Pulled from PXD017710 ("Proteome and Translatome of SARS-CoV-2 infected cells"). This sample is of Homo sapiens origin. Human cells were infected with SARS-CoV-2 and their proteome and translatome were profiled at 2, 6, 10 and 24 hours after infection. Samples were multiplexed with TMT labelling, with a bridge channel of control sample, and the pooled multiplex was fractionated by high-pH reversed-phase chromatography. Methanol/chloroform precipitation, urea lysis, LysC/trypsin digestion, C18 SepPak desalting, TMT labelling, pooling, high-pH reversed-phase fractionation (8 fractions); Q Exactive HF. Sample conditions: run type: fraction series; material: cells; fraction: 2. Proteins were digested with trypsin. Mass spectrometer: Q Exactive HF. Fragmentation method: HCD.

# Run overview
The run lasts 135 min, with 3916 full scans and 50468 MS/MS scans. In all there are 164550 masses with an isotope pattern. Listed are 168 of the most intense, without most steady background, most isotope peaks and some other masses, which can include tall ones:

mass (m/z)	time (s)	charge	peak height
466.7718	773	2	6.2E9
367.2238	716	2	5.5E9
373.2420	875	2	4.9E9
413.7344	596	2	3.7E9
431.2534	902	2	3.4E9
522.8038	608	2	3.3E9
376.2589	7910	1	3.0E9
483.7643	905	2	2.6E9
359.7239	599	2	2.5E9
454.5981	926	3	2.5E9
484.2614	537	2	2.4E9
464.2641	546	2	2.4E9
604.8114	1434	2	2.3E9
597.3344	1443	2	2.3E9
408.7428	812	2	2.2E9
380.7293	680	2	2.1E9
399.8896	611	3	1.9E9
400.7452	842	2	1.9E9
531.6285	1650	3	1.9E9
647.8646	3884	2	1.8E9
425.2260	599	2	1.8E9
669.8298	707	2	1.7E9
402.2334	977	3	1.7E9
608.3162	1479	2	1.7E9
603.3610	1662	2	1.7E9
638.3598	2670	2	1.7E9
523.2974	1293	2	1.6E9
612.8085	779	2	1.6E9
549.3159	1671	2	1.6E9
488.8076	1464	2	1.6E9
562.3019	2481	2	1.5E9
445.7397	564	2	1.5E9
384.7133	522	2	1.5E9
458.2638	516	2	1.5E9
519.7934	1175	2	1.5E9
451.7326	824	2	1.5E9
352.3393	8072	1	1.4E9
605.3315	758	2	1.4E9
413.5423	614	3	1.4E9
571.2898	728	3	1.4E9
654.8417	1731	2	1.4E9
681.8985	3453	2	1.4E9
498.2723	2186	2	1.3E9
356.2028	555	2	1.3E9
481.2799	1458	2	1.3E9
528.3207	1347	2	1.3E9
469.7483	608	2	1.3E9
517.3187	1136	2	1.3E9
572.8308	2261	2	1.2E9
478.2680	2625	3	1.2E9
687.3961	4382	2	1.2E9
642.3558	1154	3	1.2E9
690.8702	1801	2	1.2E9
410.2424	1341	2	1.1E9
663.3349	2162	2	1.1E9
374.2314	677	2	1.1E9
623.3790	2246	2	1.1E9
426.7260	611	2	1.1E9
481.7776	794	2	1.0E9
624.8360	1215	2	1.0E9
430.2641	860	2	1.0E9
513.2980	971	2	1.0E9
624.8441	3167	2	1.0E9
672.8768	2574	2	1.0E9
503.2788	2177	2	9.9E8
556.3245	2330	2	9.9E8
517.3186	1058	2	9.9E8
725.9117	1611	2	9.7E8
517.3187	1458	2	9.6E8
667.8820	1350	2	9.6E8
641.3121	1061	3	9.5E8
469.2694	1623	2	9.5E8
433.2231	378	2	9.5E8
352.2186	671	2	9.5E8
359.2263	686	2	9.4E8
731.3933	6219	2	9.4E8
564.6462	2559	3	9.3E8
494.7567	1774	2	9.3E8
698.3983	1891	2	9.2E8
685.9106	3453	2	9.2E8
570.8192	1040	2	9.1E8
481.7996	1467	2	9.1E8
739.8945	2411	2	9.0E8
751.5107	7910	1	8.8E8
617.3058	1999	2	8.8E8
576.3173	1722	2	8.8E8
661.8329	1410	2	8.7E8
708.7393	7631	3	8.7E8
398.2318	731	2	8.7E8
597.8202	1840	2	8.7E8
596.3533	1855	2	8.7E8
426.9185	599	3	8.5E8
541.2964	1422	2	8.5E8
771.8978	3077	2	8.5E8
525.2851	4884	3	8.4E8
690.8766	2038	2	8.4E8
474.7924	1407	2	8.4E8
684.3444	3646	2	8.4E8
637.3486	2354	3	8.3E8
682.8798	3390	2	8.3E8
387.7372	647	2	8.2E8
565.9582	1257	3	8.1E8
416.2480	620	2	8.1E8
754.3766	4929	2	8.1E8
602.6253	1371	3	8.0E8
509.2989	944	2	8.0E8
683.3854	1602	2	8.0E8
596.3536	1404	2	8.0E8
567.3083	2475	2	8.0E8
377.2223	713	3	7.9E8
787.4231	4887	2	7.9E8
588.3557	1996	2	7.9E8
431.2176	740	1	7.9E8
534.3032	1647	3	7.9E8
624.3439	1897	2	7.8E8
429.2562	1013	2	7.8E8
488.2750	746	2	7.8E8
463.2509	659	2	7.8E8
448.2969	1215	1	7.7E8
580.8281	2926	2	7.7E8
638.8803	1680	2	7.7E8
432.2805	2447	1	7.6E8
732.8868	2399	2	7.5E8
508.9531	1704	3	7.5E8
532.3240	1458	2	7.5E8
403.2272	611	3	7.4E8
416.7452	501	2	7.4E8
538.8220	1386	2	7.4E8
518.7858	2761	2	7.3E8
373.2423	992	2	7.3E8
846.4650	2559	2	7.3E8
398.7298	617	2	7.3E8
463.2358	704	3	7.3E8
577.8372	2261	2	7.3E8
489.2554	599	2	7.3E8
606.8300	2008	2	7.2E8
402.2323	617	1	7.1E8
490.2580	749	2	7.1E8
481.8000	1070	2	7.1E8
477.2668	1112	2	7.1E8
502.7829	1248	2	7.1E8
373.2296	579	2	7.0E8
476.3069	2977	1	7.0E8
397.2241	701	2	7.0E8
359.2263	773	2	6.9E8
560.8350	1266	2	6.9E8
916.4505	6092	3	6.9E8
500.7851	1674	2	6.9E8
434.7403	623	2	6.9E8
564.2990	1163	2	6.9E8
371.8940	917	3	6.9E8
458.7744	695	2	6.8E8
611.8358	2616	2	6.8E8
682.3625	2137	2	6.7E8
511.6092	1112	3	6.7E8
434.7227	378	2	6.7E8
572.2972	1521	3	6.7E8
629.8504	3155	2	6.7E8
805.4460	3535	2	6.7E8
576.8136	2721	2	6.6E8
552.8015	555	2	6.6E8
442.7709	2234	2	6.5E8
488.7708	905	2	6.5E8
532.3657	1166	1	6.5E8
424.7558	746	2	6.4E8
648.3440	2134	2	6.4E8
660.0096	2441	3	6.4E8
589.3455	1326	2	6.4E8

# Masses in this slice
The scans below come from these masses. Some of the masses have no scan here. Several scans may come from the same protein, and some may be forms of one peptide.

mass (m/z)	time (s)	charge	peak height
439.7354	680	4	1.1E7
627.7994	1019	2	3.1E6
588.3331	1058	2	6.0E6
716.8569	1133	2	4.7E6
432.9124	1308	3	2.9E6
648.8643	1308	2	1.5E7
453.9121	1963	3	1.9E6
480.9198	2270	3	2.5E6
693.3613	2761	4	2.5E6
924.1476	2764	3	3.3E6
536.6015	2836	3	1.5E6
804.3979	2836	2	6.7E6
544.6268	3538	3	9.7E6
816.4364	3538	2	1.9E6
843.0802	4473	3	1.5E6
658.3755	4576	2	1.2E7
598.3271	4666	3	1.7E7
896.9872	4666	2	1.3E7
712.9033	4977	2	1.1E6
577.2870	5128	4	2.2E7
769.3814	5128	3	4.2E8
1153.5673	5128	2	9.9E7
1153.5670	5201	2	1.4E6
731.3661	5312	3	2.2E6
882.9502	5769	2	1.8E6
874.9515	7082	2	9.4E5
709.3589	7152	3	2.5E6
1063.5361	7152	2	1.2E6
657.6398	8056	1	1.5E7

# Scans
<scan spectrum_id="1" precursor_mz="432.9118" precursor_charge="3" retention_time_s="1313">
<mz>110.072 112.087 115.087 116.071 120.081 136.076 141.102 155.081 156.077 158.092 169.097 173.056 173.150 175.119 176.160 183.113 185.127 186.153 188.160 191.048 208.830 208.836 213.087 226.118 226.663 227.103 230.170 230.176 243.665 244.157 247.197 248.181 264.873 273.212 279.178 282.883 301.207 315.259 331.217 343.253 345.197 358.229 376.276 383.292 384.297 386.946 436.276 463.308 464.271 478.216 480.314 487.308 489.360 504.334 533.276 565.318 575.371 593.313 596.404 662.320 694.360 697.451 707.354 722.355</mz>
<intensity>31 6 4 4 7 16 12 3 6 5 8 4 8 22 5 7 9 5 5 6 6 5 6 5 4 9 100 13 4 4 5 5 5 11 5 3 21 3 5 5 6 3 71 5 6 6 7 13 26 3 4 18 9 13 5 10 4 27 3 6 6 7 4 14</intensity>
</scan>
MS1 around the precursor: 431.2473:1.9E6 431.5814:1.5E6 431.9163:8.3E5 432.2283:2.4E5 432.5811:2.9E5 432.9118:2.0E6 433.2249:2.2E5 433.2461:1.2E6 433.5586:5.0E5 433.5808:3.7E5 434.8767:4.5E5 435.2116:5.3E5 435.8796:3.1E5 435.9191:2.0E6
Assigned peaks: 376.276 [y1 +K(+229.16)], 504.334 [y2 +Q], 575.371 [y3 +A], 301.207 [b1 +(+229.16)-A], 464.271 [b2 +Y], 593.313 [b3 +E], 722.355 [b4 +E], 487.308 [y2-NH3], 244.157 [y2-NH3 2+], 273.212 [a1], 436.276 [a2], 565.318 [a3], 694.360 [a4], 136.076 [imm. Y], 230.170 [tag ion]
Top candidate: (+229.16)-AYEEAQK(+229.16)
Probability: 98%

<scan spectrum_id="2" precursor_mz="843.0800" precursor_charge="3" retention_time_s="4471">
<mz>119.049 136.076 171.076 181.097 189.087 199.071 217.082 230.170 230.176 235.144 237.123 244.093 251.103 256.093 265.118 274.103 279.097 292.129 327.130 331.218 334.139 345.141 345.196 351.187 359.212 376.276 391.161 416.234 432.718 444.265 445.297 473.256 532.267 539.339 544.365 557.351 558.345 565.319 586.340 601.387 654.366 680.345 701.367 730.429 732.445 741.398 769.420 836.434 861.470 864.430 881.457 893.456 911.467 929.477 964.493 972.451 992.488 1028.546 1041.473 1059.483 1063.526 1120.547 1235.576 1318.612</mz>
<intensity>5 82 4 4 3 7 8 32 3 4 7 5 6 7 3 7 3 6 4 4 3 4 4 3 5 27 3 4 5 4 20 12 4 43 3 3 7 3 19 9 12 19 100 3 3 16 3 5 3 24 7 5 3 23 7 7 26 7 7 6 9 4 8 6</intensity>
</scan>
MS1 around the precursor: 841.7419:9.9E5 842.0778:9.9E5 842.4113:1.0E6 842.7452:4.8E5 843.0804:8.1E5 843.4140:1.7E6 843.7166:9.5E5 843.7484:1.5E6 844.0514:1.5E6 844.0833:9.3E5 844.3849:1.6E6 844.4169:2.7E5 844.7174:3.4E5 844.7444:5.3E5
Assigned peaks: 376.276 [y1 +K(+229.16)], 539.339 [y2 +Y], 654.366 [y3 +D], 741.398 [y4 +S], 929.477 [y6 +ST], 1028.546 [y7 +V], 359.212 [b1 +(+229.16)-E], 416.234 [b2 +G], 473.256 [b3 +G], 586.340 [b4 +I], 701.367 [b5 +D], 864.430 [b6 +Y], 992.488 [b7 +Q], 1063.526 [b8 +A], 1120.547 [b9 +G], 1235.576 [b10 +D], 911.467 [y6-H2O], 1318.612 [b11-H2O], 331.218 [a1], 558.345 [a4], 836.434 [a6], 964.493 [a7], 171.076 [int(ST-H2O)], 189.087 [int(ST)], 199.071 [int(DT-H2O)], 217.082 [int(DT)], 237.123 [int(TY-CO)], 244.093 [int(AGD)], 251.103 [int(DY-CO)], 256.093 [int(GDT-H2O)], 265.118 [int(TY)], 274.103 [int(GDT)], 279.097 [int(DY)], 292.129 [int(YQ)], 345.141 [int(AGDT)], 136.076 [imm. Y], 230.170 [tag ion]
Top candidate: (+229.16)-EGGIDYQAGDTYVSTSDYK(+229.16)
Probability: 99%

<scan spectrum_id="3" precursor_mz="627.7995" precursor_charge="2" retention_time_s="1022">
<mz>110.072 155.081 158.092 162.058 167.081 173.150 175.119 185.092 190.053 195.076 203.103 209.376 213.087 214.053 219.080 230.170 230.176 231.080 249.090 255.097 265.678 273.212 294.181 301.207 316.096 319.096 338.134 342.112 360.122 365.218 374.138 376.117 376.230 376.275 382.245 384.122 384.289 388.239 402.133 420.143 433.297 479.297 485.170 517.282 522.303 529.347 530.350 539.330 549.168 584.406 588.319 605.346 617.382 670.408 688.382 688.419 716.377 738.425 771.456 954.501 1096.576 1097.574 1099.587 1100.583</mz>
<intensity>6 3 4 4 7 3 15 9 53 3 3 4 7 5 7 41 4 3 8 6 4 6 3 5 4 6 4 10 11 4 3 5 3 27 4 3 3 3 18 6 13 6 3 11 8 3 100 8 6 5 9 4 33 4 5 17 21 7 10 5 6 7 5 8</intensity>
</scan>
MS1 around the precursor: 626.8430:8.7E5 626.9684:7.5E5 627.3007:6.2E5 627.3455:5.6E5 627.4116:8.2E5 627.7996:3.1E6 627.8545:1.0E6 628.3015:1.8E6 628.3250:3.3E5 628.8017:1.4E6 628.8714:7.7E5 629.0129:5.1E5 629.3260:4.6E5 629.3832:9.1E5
Assigned peaks: 376.275 [y1 +K(+229.16)], 433.297 [y2 +G], 530.350 [y3 +P], 617.382 [y4 +S], 688.419 [y5 +A], 190.053 [b1 +(+42.01)-M(+15.99)], 319.096 [b2 +E], 420.143 [b3 +T], 670.408 [y5-H2O], 771.456 [y6-CH4SO], 255.097 [b2-CH4SO], 402.133 [b3-H2O], 549.168 [b4-H2O], 162.058 [a1], 155.081 [int(PG)], 167.081 [int(SP-H2O)], 185.092 [int(SP)], 219.080 [int(M(+15.99)A)], 231.080 [int(TM(+15.99)-H2O)], 249.090 [int(TM(+15.99))], 230.170 [tag ion]
Top candidate: (+42.01)-M(+15.99)ETM(+15.99)ASPGK(+229.16)
Probability: 99%

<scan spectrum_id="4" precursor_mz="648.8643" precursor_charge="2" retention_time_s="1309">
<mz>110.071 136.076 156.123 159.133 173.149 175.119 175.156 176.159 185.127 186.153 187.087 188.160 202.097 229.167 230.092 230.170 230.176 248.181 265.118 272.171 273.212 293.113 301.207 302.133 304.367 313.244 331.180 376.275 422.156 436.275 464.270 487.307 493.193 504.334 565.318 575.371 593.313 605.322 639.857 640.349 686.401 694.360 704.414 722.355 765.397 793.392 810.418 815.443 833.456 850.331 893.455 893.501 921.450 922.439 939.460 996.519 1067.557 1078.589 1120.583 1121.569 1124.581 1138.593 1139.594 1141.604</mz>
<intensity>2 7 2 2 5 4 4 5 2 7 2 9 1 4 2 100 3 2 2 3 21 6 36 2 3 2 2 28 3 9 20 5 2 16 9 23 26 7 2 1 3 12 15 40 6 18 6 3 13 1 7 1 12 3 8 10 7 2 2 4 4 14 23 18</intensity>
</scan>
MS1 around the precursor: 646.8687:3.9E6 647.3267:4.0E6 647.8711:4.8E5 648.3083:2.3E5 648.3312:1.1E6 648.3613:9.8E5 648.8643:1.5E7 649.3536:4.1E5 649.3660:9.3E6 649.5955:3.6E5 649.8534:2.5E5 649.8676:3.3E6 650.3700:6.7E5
Same neutral mass as scan 1, in a different charge state and at about the same time. Recurring here: scan 1's b1, b2, b3, b4, y1, y2 and y3.
Assigned peaks: 376.275 [y1 +K(+229.16)], 504.334 [y2 +Q], 575.371 [y3 +A], 704.414 [y4 +E], 833.456 [y5 +E], 996.519 [y6 +Y], 301.207 [b1 +(+229.16)-A], 464.270 [b2 +Y], 593.313 [b3 +E], 722.355 [b4 +E], 793.392 [b5 +A], 921.450 [b6 +Q], 487.307 [y2-NH3], 686.401 [y4-H2O], 815.443 [y5-H2O], 273.212 [a1], 436.275 [a2], 565.318 [a3], 694.360 [a4], 765.397 [a5], 893.455 [a6], 639.857 [prec-H2O 2+], 640.349 [prec-NH3 2+], 265.118 [int(YE-CO)], 293.113 [int(YE)], 422.156 [int(YEE)], 493.193 [int(YEEA)], 136.076 [imm. Y], 230.170 [tag ion]
Top candidate: (+229.16)-AYEEAQK(+229.16)
Probability: 99%

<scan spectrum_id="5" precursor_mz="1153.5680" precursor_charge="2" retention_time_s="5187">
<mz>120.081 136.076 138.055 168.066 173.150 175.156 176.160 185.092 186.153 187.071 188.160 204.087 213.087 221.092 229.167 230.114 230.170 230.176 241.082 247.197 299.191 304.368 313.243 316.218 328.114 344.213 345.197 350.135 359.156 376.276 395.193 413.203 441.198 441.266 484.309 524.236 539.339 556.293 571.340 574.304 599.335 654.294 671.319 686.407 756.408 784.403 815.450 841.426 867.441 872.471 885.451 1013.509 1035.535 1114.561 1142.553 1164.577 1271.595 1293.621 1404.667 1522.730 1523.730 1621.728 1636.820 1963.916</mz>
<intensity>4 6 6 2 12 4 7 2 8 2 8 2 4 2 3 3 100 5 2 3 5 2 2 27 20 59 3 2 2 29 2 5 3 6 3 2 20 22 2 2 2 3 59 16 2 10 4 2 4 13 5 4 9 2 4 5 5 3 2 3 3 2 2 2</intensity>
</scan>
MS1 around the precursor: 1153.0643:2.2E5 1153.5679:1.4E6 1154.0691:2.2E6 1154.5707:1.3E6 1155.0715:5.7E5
Assigned peaks: 376.276 [y1 +K(+229.16)], 539.339 [y2 +Y], 686.407 [y3 +F], 815.450 [y4 +E], 872.471 [y5 +G], 1035.535 [y6 +Y], 1164.577 [y7 +E], 1293.621 [y8 +E], 1522.730 [y10 +TQ], 344.213 [b1 +(+229.16)-N], 441.266 [b2 +P], 556.293 [b3 +D], 671.319 [b4 +D], 784.403 [b5 +I], 885.451 [b6 +T], 1013.509 [b7 +Q], 1142.553 [b8 +E], 1271.595 [b9 +E], 654.294 [b4-NH3], 867.441 [b6-H2O], 316.218 [a1], 756.408 [a5], 1114.561 [a8], 185.092 [int(PD-CO)], 187.071 [int(GE)], 213.087 [int(PD)], 221.092 [int(YG)], 230.114 [int(TQ)], 328.114 [int(PDD)], 350.135 [int(EYG)], 359.156 [int(TQE)], 441.198 [int(PDDI)], 120.081 [imm. F], 136.076 [imm. Y], 230.170 [tag ion], 1523.730 [y10 13C]
Top candidate: (+229.16)-NPDDITQEEYGEFYK(+229.16)
Probability: 99%

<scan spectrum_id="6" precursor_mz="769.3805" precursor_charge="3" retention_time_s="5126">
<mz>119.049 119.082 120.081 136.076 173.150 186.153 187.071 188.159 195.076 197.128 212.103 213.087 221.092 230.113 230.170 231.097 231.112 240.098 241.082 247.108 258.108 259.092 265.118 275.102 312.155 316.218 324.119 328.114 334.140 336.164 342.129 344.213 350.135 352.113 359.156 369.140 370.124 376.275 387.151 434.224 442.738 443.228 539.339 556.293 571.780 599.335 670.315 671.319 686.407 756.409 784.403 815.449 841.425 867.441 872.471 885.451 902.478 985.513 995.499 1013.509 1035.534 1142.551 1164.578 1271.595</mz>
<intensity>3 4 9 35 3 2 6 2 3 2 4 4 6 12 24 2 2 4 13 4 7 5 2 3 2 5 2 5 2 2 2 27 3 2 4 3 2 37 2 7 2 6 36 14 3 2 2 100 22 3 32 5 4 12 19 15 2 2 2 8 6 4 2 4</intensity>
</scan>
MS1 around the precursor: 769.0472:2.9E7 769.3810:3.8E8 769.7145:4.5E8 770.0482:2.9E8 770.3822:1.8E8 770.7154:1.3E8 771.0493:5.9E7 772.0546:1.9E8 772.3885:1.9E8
The same neutral mass as scan 5, at another charge. Recurring here: that scan's b9, y1, y2, y3, y4, y5, y6 and y7.
Assigned peaks: 376.275 [y1 +K(+229.16)], 539.339 [y2 +Y], 686.407 [y3 +F], 815.449 [y4 +E], 872.471 [y5 +G], 1035.534 [y6 +Y], 1164.578 [y7 +E], 344.213 [b1 +(+229.16)-N], 556.293 [b3 +PD], 671.319 [b4 +D], 784.403 [b5 +I], 885.451 [b6 +T], 1013.509 [b7 +Q], 1142.551 [b8 +E], 1271.595 [b9 +E], 867.441 [b6-H2O], 995.499 [b7-H2O], 316.218 [a1], 756.409 [a5], 985.513 [a7], 187.071 [int(GE)], 212.103 [int(TQ-H2O)], 213.087 [int(PD)], 221.092 [int(YG)], 230.113 [int(TQ)], 231.097 [int(EE-CO)], 240.098 [int(QE-H2O)], 241.082 [int(EE-H2O)], 258.108 [int(QE)], 259.092 [int(EE)], 328.114 [int(PDD)], 334.140 [int(GEF)], 350.135 [int(EYG)], 359.156 [int(TQE)], 369.140 [int(QEE-H2O)], 387.151 [int(QEE)], 120.081 [imm. F], 136.076 [imm. Y], 230.170 [tag ion]
Top candidate: (+229.16)-NPDDITQEEYGEFYK(+229.16)
Probability: 99%

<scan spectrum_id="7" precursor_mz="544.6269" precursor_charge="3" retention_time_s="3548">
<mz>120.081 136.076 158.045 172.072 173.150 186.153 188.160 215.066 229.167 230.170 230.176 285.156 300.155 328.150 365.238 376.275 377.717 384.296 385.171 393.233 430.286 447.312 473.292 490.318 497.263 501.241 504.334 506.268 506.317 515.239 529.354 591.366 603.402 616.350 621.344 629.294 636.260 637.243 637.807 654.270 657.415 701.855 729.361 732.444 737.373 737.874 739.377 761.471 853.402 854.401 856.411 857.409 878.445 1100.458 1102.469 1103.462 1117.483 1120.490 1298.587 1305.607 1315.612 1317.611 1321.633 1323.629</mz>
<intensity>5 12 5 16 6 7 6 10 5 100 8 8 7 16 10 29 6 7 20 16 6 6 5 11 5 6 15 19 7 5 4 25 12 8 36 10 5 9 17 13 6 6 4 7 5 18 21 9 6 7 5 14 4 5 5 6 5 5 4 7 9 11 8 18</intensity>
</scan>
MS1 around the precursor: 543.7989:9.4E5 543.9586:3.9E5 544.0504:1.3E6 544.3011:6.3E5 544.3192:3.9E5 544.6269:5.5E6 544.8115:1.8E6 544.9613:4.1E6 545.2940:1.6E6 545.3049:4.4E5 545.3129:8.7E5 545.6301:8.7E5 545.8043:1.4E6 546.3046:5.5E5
Assigned peaks: 376.275 [y1 +K(+229.16)], 490.318 [y2 +N], 603.402 [y3 +L], 377.717 [y4 2+ +E(+21.98)], 506.268 [y6 2+ +QE], 393.233 [b1 +(+229.16)-Y], 506.317 [b2 +I], 621.344 [b3 +D], 878.445 [b5 +QE], 473.292 [y2-NH3], 497.263 [y6-H2O 2+], 365.238 [a1], 136.076 [imm. Y], 230.170 [tag ion]
Top candidate: (+229.16)-YIDQEELNK(+229.16), carrying a sodium ion in place of a proton (+21.982 Da) at an undetermined site
Probability: 90%

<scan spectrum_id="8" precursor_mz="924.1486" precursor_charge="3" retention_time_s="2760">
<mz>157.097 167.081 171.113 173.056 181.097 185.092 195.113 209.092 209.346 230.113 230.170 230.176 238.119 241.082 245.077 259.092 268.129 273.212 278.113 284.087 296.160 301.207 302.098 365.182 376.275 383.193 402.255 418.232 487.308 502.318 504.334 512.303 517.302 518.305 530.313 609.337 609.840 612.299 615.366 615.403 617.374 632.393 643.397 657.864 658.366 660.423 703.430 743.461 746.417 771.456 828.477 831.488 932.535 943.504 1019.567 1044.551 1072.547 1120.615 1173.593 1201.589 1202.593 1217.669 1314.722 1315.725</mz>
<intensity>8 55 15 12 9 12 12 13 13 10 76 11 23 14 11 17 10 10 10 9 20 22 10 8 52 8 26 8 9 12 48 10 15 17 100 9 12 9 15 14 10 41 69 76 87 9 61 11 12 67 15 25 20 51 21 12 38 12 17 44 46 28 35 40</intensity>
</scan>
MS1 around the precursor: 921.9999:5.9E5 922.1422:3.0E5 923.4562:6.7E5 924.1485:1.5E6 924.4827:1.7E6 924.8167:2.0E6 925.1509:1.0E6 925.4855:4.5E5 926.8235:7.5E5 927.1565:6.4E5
Assigned peaks: 376.275 [y1 +K(+229.16)], 504.334 [y2 +Q], 632.393 [y3 +Q], 703.430 [y4 +A], 831.488 [y5 +Q], 932.535 [y6 +T], 1019.567 [y7 +S], 1120.615 [y8 +T], 1217.669 [y9 +P], 609.337 [y9 2+], 1314.722 [y10 +P], 657.864 [y10 2+], 301.207 [b1 +(+229.16)-A], 402.255 [b2 +T], 530.313 [b3 +Q], 643.397 [b4 +L], 771.456 [b5 +Q], 828.477 [b6 +G], 943.504 [b7 +D], 1072.547 [b8 +E], 1201.589 [b9 +E], 487.308 [y2-NH3], 615.366 [y3-NH3], 512.303 [b3-H2O], 273.212 [a1], 502.318 [a3], 615.403 [a4], 743.461 [a5], 1044.551 [a8], 1173.593 [a9], 157.097 [int(PS-CO)], 167.081 [int(PS-H2O)], 173.056 [int(GD)], 185.092 [int(PS)], 195.113 [int(PP)], 230.113 [int(TQ)], 241.082 [int(EE-H2O)], 245.077 [int(DE)], 259.092 [int(EE)], 284.087 [int(GDE-H2O)], 296.160 [int(PPT)], 302.098 [int(GDE)], 383.193 [int(PPTS)], 612.299 [int(PPTSTQ)], 230.170 [tag ion], 609.840 [y9 2+ 13C], 658.366 [y10 2+ 13C], 1202.593 [b9 13C], 1315.725 [y10 13C]
Top candidate: (+229.16)-ATQLQGDEEPSAPPTSTQAQQK(+229.16)
Probability: 99%

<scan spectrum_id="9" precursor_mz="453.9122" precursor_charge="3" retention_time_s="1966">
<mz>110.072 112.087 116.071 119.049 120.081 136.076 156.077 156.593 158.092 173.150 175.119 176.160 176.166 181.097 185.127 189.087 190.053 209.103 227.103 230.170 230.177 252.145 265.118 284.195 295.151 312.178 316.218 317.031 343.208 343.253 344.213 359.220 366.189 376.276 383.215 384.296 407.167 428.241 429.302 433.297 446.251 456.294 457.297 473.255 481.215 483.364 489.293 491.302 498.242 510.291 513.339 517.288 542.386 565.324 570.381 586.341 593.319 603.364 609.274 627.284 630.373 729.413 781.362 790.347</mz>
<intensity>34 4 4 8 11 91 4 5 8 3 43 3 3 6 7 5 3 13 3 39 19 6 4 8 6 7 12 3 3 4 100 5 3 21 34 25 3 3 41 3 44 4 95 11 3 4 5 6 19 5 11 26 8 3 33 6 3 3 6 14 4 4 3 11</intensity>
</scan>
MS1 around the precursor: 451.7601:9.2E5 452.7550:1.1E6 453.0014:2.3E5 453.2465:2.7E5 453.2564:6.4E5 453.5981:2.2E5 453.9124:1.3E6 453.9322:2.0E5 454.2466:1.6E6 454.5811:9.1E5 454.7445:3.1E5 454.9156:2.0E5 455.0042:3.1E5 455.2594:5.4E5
Assigned peaks: 175.119 [y1 +R], 312.178 [y2 +H], 156.593 [y2 2+], 383.215 [y3 +A], 498.242 [y4 +D], 627.284 [y5 +E], 790.347 [y6 +Y], 344.213 [b1 +(+229.16)-N], 457.297 [b2 +L], 570.381 [b3 +L], 158.092 [y1-NH3], 295.151 [y2-NH3], 366.189 [y3-NH3], 481.215 [y4-NH3], 609.274 [y5-H2O], 316.218 [a1], 429.302 [a2], 542.386 [a3], 209.103 [int(AH)], 110.072 [imm. H], 112.087 [imm. R-NH3], 136.076 [imm. Y], 230.170 [tag ion]
Top candidate: (+229.16)-NLLYEDAHR
Probability: 99%

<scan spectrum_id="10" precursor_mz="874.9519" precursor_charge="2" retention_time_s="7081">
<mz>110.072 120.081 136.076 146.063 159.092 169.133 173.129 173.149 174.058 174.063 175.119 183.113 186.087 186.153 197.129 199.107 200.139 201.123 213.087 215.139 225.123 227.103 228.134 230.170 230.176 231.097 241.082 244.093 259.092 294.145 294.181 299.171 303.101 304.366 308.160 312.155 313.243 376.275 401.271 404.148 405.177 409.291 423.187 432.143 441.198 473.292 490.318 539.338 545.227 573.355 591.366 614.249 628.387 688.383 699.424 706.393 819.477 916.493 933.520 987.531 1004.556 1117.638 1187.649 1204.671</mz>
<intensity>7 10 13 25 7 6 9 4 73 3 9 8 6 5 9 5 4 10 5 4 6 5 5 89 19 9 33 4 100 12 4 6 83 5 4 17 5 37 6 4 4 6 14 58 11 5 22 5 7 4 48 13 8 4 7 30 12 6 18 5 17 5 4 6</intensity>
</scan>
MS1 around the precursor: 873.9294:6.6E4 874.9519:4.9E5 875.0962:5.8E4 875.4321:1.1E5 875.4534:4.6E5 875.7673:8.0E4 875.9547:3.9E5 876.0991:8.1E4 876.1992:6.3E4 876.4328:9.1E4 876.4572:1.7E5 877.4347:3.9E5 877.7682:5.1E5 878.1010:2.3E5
Assigned peaks: 376.275 [y1 +K(+229.16)], 490.318 [y2 +N], 591.366 [y3 +T], 706.393 [y4 +D], 819.477 [y5 +L], 933.520 [y6 +N], 1004.556 [y7 +A], 1117.638 [y8 +L], 1204.671 [y9 +S], 174.058 [b1 +(+42.01)-M], 303.101 [b2 +E], 432.143 [b3 +E], 545.227 [b4 +I], 473.292 [y2-NH3], 573.355 [y3-H2O], 688.383 [y4-H2O], 916.493 [y6-NH3], 987.531 [y7-NH3], 1187.649 [y9-NH3], 614.249 [b5-H2O], 146.063 [a1], 404.148 [a3], 173.129 [int(IS-CO)], 183.113 [int(IS-H2O)], 186.087 [int(AN)], 200.139 [int(NL-CO)], 201.123 [int(IS)], 228.134 [int(NL)], 231.097 [int(EE-CO)], 241.082 [int(EE-H2O)], 259.092 [int(EE)], 299.171 [int(LAN)], 230.170 [tag ion]
Top candidate: (+42.01)-MEEISLANLDTNK(+229.16)
Probability: 99%

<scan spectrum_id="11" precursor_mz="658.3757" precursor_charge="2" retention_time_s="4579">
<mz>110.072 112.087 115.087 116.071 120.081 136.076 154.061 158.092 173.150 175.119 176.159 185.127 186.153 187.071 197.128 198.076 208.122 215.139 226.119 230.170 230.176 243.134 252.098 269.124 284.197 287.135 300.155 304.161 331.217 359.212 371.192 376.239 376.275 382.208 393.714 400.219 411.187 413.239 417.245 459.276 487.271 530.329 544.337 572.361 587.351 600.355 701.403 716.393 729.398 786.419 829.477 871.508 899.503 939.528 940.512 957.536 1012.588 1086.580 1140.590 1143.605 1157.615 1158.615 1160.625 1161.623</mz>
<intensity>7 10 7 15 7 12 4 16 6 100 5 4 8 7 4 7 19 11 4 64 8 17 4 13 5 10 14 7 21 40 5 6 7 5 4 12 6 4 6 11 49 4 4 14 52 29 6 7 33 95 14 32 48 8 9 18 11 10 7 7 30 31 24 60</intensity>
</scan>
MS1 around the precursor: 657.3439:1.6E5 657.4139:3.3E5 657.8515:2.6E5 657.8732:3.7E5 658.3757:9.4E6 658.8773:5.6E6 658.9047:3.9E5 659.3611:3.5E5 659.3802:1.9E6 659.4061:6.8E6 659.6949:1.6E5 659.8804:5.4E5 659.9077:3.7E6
Assigned peaks: 175.119 [y1 +R], 304.161 [y2 +E], 417.245 [y3 +L], 530.329 [y4 +L], 587.351 [y5 +G], 716.393 [y6 +E], 829.477 [y7 +L], 957.536 [y8 +Q], 359.212 [b1 +(+229.16)-E], 487.271 [b2 +Q], 600.355 [b3 +L], 729.398 [b4 +E], 786.419 [b5 +G], 899.503 [b6 +L], 1012.588 [b7 +L], 158.092 [y1-NH3], 287.135 [y2-NH3], 400.219 [y3-NH3], 939.528 [y8-H2O], 940.512 [y8-NH3], 331.217 [a1], 459.276 [a2], 572.361 [a3], 701.403 [a4], 871.508 [a6], 187.071 [int(EG)], 215.139 [int(LE-CO)], 243.134 [int(LE)], 284.197 [int(GLL)], 300.155 [int(LEG)], 371.192 [int(QLE)], 413.239 [int(LEGL)], 112.087 [imm. R-NH3], 230.170 [tag ion]
Top candidate: (+229.16)-EQLEGLLER
Probability: 99%

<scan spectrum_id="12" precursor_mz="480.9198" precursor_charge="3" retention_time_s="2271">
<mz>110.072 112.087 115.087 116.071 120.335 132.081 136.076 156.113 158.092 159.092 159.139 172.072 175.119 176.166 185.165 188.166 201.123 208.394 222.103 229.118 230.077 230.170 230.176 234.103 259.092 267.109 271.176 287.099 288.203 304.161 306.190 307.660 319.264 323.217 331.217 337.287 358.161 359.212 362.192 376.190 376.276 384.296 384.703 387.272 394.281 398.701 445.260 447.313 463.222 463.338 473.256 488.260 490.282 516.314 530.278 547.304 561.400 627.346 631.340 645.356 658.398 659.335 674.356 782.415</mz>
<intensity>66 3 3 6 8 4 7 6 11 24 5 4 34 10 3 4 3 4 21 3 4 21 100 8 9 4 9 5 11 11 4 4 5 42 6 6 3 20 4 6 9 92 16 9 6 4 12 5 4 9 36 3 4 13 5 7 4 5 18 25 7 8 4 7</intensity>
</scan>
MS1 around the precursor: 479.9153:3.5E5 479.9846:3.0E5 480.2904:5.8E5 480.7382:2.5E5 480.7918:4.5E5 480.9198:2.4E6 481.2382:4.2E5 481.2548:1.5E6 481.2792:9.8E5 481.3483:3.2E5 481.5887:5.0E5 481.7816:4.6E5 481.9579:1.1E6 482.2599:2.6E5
Assigned peaks: 175.119 [y1 +R], 288.203 [y2 +L], 387.272 [y3 +V], 516.314 [y4 +E], 645.356 [y5 +E], 782.415 [y6 +H], 359.212 [b1 +(+229.16)-E], 473.256 [b2 +N], 659.335 [b3 +W], 398.701 [b4 2+ +H], 463.222 [b5 2+ +E], 158.092 [y1-NH3], 271.176 [y2-NH3], 627.346 [y5-H2O], 331.217 [a1], 445.260 [a2], 631.340 [a3], 358.161 [int(EEV)], 110.072 [imm. H], 112.087 [imm. R-NH3], 159.092 [imm. W], 230.170 [tag ion]
Top candidate: (+229.16)-ENWHEEVLR
Probability: 99%

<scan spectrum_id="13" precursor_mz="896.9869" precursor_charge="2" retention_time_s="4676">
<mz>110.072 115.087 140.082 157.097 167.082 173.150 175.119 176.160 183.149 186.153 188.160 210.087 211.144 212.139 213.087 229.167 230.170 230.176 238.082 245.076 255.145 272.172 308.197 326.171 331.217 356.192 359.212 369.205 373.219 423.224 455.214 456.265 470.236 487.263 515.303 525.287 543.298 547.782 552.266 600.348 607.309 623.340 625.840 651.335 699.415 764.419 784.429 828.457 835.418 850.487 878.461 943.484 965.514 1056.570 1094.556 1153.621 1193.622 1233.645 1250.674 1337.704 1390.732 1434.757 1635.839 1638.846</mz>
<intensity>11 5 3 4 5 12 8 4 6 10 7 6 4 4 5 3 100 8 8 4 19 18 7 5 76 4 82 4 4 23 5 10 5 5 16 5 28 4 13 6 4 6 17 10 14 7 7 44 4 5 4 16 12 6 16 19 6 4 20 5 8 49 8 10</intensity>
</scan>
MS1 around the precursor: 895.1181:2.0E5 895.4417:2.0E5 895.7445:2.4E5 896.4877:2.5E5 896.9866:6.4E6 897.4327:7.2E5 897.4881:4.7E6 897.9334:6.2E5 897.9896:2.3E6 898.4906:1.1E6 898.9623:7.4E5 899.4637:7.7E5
Assigned peaks: 175.119 [y1 +R], 272.172 [y2 +P], 373.219 [y3 +T], 487.263 [y4 +N], 600.348 [y5 +I], 699.415 [y6 +V], 828.457 [y7 +E], 943.484 [y8 +D], 1056.570 [y9 +I], 1153.621 [y10 +P], 1250.674 [y11 +P], 625.840 [y11 2+], 1337.704 [y12 +S], 1434.757 [y13 +P], 359.212 [b1 +(+229.16)-E], 456.265 [b2 +P], 543.298 [b3 +S], 850.487 [b6 +PPI], 965.514 [b7 +D], 1094.556 [b8 +E], 1193.622 [b9 +V], 255.145 [y2-NH3], 356.192 [y3-NH3], 470.236 [y4-NH3], 1233.645 [y11-NH3], 525.287 [b3-H2O], 331.217 [a1], 515.303 [a3], 183.149 [int(PI-CO)], 211.144 [int(PI)], 245.076 [int(DE)], 308.197 [int(PPI)], 326.171 [int(PID)], 423.224 [int(PPID)], 455.214 [int(PIDE)], 552.266 [int(PPIDE)], 607.309 [int(PSPPID)], 651.335 [int(PPIDEV)], 230.170 [tag ion]
Top candidate: (+229.16)-EPSPPIDEVINTPR
Probability: 99%

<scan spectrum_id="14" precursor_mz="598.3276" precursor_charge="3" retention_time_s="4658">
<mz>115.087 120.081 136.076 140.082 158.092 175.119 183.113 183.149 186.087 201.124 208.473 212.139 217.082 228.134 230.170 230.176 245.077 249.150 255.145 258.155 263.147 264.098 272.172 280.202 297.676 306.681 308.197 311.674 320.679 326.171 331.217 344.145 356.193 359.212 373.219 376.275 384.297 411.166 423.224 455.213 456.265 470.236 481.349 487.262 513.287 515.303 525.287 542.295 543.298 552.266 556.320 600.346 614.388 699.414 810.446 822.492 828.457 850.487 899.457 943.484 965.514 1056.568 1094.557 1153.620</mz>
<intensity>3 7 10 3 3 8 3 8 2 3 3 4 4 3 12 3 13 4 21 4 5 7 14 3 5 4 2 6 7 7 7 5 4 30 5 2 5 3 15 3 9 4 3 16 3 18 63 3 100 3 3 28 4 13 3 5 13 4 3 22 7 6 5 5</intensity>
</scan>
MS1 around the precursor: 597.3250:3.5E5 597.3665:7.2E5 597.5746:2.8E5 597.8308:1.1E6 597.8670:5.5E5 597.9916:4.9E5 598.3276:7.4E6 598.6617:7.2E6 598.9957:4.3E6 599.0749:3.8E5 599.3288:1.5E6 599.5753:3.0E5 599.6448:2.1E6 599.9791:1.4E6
Same neutral mass as scan 13, at another charge and at about the same time. Shared peaks include that scan's y3, y4, y5, y6, y7, y8, y9 and y10.
Assigned peaks: 175.119 [y1 +R], 272.172 [y2 +P], 373.219 [y3 +T], 487.262 [y4 +N], 600.346 [y5 +I], 699.414 [y6 +V], 828.457 [y7 +E], 943.484 [y8 +D], 1056.568 [y9 +I], 1153.620 [y10 +P], 359.212 [b1 +(+229.16)-E], 456.265 [b2 +P], 543.298 [b3 +S], 850.487 [b6 +PPI], 965.514 [b7 +D], 1094.557 [b8 +E], 158.092 [y1-NH3], 255.145 [y2-NH3], 356.193 [y3-NH3], 470.236 [y4-NH3], 810.446 [y7-H2O], 525.287 [b3-H2O], 331.217 [a1], 515.303 [a3], 822.492 [a6], 217.082 [int(DE-CO)], 228.134 [int(IN)], 245.077 [int(DE)], 308.197 [int(PPI)], 326.171 [int(PID)], 344.145 [int(DEV)], 423.224 [int(PPID)], 455.213 [int(PIDE)], 552.266 [int(PPIDE)], 230.170 [tag ion]
Top candidate: (+229.16)-EPSPPIDEVINTPR
Probability: 99%

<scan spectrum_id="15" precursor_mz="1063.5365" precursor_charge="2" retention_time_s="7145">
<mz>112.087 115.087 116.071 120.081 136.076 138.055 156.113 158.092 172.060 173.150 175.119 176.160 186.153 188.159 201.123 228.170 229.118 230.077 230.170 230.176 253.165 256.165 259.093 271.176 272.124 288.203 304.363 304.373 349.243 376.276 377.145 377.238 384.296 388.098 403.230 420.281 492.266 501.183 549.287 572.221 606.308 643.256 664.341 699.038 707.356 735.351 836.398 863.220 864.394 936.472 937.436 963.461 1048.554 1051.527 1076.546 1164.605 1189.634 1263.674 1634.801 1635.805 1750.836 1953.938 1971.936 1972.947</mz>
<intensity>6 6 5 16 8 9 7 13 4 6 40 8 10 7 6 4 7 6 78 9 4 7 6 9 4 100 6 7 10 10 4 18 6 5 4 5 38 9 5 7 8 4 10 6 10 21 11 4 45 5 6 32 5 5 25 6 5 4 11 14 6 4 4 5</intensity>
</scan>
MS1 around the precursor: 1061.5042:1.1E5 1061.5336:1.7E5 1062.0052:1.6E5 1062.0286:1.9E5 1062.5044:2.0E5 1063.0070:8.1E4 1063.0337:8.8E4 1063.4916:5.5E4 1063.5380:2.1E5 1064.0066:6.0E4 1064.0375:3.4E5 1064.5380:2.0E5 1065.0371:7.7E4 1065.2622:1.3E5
Assigned peaks: 175.119 [y1 +R], 288.203 [y2 +L], 403.230 [y3 +D], 664.341 [y5 +FN], 937.436 [y8 +SGE], 1634.801 [y15], 377.238 [b1 +(+229.16)-F], 492.266 [b2 +D], 549.287 [b3 +G], 606.308 [b4 +G], 735.351 [b5 +E], 864.394 [b6 +E], 963.461 [b7 +V], 1076.546 [b8 +L], 1189.634 [b9 +I], 158.092 [y1-NH3], 271.176 [y2-NH3], 349.243 [a1], 707.356 [a5], 836.398 [a6], 1048.554 [a8], 201.123 [int(IS)], 229.118 [int(EV)], 230.077 [int(ND)], 259.093 [int(EE)], 377.145 [int(FND)], 112.087 [imm. R-NH3], 120.081 [imm. F], 230.170 [tag ion], 1635.805 [y15 13C]
Top candidate: (+229.16)-FDGGEEVLISGEFNDLR
Probability: 99%

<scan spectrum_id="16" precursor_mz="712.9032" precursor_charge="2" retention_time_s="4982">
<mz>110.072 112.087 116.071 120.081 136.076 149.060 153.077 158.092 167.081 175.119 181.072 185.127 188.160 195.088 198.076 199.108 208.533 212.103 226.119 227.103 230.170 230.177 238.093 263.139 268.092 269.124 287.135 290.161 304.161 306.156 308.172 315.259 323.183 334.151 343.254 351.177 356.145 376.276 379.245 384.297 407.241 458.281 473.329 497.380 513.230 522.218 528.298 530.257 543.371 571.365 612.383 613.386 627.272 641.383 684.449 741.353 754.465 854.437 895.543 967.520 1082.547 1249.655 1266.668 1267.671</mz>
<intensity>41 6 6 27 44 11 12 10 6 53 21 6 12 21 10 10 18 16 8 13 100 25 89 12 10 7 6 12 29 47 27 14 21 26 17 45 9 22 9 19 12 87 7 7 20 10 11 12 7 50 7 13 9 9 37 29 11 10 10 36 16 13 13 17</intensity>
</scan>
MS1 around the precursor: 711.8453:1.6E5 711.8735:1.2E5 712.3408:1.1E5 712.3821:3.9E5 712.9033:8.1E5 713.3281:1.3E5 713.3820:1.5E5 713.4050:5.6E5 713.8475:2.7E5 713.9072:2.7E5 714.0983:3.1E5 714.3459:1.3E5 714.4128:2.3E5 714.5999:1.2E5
Assigned peaks: 175.119 [y1 +R], 304.161 [y2 +E], 530.257 [y4 +PQ(+0.98)], 741.353 [y6 +PN], 854.437 [y7 +I], 967.520 [y8 +I], 1082.547 [y9 +D], 343.254 [b1 +(+229.16)-I], 458.281 [b2 +D], 571.365 [b3 +I], 684.449 [b4 +I], 895.543 [b6 +PN], 158.092 [y1-NH3], 287.135 [y2-NH3], 513.230 [y4-NH3], 627.272 [y5-NH3], 315.259 [a1], 543.371 [a3], 356.145 [int(PQ(+0.98)E)], 112.087 [imm. R-NH3], 230.170 [tag ion]
Top candidate: (+229.16)-IDIIPNPQ(+0.98)ER
Probability: 98%

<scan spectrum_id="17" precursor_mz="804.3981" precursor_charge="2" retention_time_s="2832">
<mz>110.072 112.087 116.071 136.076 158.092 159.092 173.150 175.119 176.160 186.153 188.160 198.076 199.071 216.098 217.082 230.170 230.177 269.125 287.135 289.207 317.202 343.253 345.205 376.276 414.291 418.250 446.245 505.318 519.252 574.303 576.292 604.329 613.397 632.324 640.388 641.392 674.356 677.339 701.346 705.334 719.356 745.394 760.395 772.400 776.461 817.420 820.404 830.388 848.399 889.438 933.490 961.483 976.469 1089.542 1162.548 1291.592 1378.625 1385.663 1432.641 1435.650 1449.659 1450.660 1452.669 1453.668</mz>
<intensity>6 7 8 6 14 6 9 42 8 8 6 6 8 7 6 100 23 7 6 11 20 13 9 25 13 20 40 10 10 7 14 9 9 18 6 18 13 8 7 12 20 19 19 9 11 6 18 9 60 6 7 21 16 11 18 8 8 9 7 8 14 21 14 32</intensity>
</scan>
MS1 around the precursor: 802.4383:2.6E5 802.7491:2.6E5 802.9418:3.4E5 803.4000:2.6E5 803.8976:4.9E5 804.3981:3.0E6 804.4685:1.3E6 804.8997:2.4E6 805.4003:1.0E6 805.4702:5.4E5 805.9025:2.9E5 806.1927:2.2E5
Assigned peaks: 175.119 [y1 +R], 519.252 [y4 +SQE], 760.395 [y6 +LQ], 889.438 [y7 +E], 976.469 [y8 +S], 1162.548 [y9 +W], 1291.592 [y10 +E], 317.202 [b1 +(+229.16)-S], 446.245 [b2 +E], 632.324 [b3 +W], 719.356 [b4 +S], 848.399 [b5 +E], 961.483 [b6 +L], 1089.542 [b7 +Q], 158.092 [y1-NH3], 287.135 [y2-NH3], 701.346 [b4-H2O], 830.388 [b5-H2O], 289.207 [a1], 418.250 [a2], 604.329 [a3], 820.404 [a5], 933.490 [a6], 199.071 [int(SE-H2O)], 216.098 [int(QS)], 217.082 [int(SE)], 112.087 [imm. R-NH3], 159.092 [imm. W], 230.170 [tag ion]
Top candidate: (+229.16)-SEWSELQSQER
Probability: 99%

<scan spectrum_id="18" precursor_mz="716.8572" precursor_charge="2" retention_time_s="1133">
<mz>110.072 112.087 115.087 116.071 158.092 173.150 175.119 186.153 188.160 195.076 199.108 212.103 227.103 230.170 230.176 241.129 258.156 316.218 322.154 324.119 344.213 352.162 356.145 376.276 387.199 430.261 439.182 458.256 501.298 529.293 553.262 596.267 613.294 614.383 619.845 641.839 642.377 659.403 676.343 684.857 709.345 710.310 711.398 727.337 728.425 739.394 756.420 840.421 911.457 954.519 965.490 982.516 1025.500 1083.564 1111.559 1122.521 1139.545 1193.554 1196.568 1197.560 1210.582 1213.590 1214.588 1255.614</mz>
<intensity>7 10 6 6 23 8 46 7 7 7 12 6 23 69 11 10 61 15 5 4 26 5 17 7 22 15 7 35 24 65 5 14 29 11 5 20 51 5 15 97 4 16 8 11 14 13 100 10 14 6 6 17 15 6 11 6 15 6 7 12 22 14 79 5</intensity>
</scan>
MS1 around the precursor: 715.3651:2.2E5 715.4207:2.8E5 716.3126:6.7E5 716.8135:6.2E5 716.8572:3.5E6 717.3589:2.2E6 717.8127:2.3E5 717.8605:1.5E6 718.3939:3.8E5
Assigned peaks: 175.119 [y1 +R], 322.154 [y2 +M(+15.99)], 344.213 [b1 +(+229.16)-N], 458.256 [b2 +N], 529.293 [b3 +A], 642.377 [b4 +L], 756.420 [b5 +N], 982.516 [b7 +PE], 1111.559 [b8 +E], 158.092 [y1-NH3], 258.156 [y2-CH4SO], 387.199 [y3-CH4SO], 613.294 [y5-CH4SO], 727.337 [y6-CH4SO], 840.421 [y7-CH4SO], 911.457 [y8-CH4SO], 1025.500 [y9-CH4SO], 739.394 [b5-NH3], 965.490 [b7-NH3], 316.218 [a1], 430.261 [a2], 501.298 [a3], 614.383 [a4], 728.425 [a5], 954.519 [a7], 1083.564 [a8], 684.857 [prec-CH4SO 2+], 356.145 [int(PEE)], 112.087 [imm. R-NH3], 230.170 [tag ion]
Top candidate: (+229.16)-NNALNPEEM(+15.99)R
Probability: 99%

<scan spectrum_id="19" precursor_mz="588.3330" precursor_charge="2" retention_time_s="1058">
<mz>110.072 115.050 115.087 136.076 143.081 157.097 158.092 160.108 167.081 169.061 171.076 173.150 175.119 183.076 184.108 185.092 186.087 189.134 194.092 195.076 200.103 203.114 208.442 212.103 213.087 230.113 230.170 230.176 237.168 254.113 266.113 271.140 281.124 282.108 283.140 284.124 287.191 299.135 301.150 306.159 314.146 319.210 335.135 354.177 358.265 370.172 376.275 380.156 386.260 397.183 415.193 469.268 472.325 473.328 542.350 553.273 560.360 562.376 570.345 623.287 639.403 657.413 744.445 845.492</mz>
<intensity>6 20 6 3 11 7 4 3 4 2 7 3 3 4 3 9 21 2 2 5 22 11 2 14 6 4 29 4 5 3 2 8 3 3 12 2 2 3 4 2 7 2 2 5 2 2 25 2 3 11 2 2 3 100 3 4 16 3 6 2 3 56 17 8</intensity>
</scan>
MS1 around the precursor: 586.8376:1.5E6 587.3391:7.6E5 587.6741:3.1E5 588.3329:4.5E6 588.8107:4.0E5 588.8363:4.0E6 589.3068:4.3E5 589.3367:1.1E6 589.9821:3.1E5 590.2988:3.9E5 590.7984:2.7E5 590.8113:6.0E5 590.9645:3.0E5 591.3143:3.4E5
Assigned peaks: none
Top candidate: no confident match

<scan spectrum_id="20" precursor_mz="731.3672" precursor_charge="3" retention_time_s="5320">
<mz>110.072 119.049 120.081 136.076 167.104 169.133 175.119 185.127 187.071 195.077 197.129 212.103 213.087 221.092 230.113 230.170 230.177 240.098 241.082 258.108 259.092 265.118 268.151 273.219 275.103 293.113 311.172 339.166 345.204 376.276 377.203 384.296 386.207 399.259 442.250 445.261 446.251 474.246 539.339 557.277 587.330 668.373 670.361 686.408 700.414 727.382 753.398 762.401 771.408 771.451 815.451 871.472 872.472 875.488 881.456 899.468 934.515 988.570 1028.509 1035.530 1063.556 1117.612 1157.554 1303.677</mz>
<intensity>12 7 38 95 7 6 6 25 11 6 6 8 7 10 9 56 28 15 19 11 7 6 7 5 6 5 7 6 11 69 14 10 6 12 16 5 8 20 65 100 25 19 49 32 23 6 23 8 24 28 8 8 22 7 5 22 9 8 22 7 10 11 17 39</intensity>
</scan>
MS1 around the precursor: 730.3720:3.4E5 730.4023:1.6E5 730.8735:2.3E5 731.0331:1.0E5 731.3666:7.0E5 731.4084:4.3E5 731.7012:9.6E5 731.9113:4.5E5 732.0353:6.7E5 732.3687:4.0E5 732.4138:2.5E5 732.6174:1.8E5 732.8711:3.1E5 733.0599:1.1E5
Relative to scan 6, the neutral mass is about 114.04 Da lighter. The peaks in common include that scan's y1, y2, y3, y4, y5 and y6. Moved by the same mass: that scan's b3 to 442.250 (b2 here), b4 to 557.277 (b3 here), b5 to 670.361 (b4 here), b6 to 771.408 (b5 here), b7 to 899.468 (b6 here).
Assigned peaks: 376.276 [y1 +K(+229.16)], 539.339 [y2 +Y], 686.408 [y3 +F], 815.451 [y4 +E], 872.472 [y5 +G], 1035.530 [y6 +Y], 442.250 [b2 +(+229.16)-PD], 557.277 [b3 +D], 670.361 [b4 +I], 771.408 [b5 +T], 899.468 [b6 +Q], 1028.509 [b7 +E], 1157.554 [b8 +E], 753.398 [b5-H2O], 881.456 [b6-H2O], 871.472 [a6], 187.071 [int(GE)], 212.103 [int(TQ-H2O)], 221.092 [int(YG)], 230.113 [int(TQ)], 240.098 [int(QE-H2O)], 241.082 [int(EE-H2O)], 258.108 [int(QE)], 259.092 [int(EE)], 265.118 [int(EY-CO)], 275.103 [int(EY-H2O)], 293.113 [int(EY)], 120.081 [imm. F], 136.076 [imm. Y], 230.170 [tag ion]
Top candidate: (+229.16)-PDDITQEEYGEFYK(+229.16)
Probability: 99%

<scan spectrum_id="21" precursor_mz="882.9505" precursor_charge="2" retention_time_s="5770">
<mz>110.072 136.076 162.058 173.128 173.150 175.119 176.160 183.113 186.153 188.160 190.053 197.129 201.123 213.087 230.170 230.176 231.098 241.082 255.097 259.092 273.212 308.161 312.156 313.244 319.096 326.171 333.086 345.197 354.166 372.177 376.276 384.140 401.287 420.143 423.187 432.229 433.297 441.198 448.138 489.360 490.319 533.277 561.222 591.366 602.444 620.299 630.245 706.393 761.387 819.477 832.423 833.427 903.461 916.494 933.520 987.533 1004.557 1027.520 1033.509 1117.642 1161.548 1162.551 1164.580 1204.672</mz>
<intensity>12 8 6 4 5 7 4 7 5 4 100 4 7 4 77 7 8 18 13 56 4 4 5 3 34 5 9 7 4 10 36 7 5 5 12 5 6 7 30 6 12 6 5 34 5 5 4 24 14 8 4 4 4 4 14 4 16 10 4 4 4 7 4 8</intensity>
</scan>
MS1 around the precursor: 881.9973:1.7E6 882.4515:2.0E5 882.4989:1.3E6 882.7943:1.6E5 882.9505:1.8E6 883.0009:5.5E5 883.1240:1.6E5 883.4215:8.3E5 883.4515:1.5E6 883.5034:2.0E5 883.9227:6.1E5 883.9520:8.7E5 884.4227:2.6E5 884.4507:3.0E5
Against scan 10, the neutral mass is about 16.00 Da heavier. Recurring here: scan 10's y2, y3, y4, y5, y6, y7, y8 and y9. Shifted by that mass: scan 10's b1 to 190.053, b2 to 319.096, b3 to 448.138, b4 to 561.222.
Assigned peaks: 376.276 [y1 +K(+229.16)], 490.319 [y2 +N], 591.366 [y3 +T], 706.393 [y4 +D], 819.477 [y5 +L], 933.520 [y6 +N], 1004.557 [y7 +A], 1117.642 [y8 +L], 1204.672 [y9 +S], 190.053 [b1 +(+42.01)-M(+15.99)], 319.096 [b2 +E], 448.138 [b3 +E], 561.222 [b4 +I], 916.494 [y6-NH3], 987.533 [y7-NH3], 255.097 [b2-CH4SO], 384.140 [b3-CH4SO], 630.245 [b5-H2O], 162.058 [a1], 420.143 [a3], 173.128 [int(IS-CO)], 183.113 [int(IS-H2O)], 201.123 [int(IS)], 231.098 [int(EE-CO)], 241.082 [int(EE-H2O)], 259.092 [int(EE)], 354.166 [int(EEI-H2O)], 372.177 [int(EEI)], 230.170 [tag ion]
Top candidate: (+42.01)-M(+15.99)EEISLANLDTNK(+229.16)
Probability: 99%
Another precursor seems to contribute: (+229.16)-DSTLDAAEEIIK(+229.16) (2+), giving 432.229 [b2], 489.360 [y2], 533.277 [b3], 602.444 [y3], 761.387 [b5], 832.423 [b6], 903.461 [b7], 1161.548 [b9]

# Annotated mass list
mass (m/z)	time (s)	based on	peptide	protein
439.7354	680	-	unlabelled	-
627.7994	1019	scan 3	(+42.01)-M(+15.99)ETM(+15.99)ASPGK(+229.16)	KPNA6
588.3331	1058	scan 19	unlabelled	-
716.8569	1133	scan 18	(+229.16)-NNALNPEEM(+15.99)R	KPNA6
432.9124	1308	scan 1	(+229.16)-AYEEAQK(+229.16)	DHX16
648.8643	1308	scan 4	(+229.16)-AYEEAQK(+229.16)	DHX16
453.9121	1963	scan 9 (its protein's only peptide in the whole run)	(+229.16)-NLLYEDAHR	ARHGEF10L (rests on one peptide)
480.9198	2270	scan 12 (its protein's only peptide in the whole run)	(+229.16)-ENWHEEVLR	TRRAP (rests on one peptide)
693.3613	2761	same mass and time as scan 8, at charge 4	(+229.16)-ATQLQGDEEPSAPPTSTQAQQK(+229.16)	DHX16
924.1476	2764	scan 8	(+229.16)-ATQLQGDEEPSAPPTSTQAQQK(+229.16)	DHX16
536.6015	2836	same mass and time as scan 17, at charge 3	(+229.16)-SEWSELQSQER	PTPN12
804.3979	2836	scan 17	(+229.16)-SEWSELQSQER	PTPN12
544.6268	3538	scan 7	(+229.16)-YIDQEELNK(+229.16) plus a sodium ion in place of a proton (+21.982 Da), site not determined	HSP90AB1 (or a close relative)
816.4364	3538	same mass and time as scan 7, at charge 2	(+229.16)-YIDQEELNK(+229.16) and a sodium ion in place of a proton (+21.982 Da), position not fixed by the fragments	HSP90AB1 (or a close relative)
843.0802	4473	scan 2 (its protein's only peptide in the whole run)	(+229.16)-EGGIDYQAGDTYVSTSDYK(+229.16)	CDK13 (rests on one peptide)
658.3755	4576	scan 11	(+229.16)-EQLEGLLER	DHX16
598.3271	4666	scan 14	(+229.16)-EPSPPIDEVINTPR	KPNA6
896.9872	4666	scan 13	(+229.16)-EPSPPIDEVINTPR	KPNA6
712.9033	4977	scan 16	(+229.16)-IDIIPNPQ(+0.98)ER	HSP90AB1 (or a close relative)
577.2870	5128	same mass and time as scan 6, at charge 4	(+229.16)-NPDDITQEEYGEFYK(+229.16)	HSP90AB1
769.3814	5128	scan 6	(+229.16)-NPDDITQEEYGEFYK(+229.16)	HSP90AB1
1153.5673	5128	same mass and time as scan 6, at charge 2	(+229.16)-NPDDITQEEYGEFYK(+229.16)	HSP90AB1
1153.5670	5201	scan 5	(+229.16)-NPDDITQEEYGEFYK(+229.16)	HSP90AB1
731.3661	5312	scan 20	(+229.16)-PDDITQEEYGEFYK(+229.16)	HSP90AB1
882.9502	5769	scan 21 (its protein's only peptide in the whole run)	(+42.01)-M(+15.99)EEISLANLDTNK(+229.16)	ATXN7L3B (rests on one peptide)
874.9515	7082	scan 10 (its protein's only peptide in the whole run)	(+42.01)-MEEISLANLDTNK(+229.16)	ATXN7L3B (rests on one peptide)
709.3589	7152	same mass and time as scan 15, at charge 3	(+229.16)-FDGGEEVLISGEFNDLR	DECR1
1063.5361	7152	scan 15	(+229.16)-FDGGEEVLISGEFNDLR	DECR1
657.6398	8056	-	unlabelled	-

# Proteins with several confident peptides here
- Scans 1, 4, 8 and 11: 3 peptides of Pre-mRNA-splicing factor ATP-dependent RNA helicase DHX16 (DHX16, O60231). These scans cover residues 204-210, 368-389 and 916-924 of its 1041 residues.
- Scans 3, 13, 14 and 18: 3 peptides of Importin subunit alpha-7 (KPNA6, O60684). These scans cover residues 1-9, 19-28 and 111-124 of its 536 residues.
- Scans 5, 6, 7, 16 and 20: 4 peptides of Heat shock protein HSP 90-beta (HSP90AB1, P08238). These scans cover residues 73-82, 276-284 and 292-306 of its 724 residues. 2 of the peptides could also come from a close relative.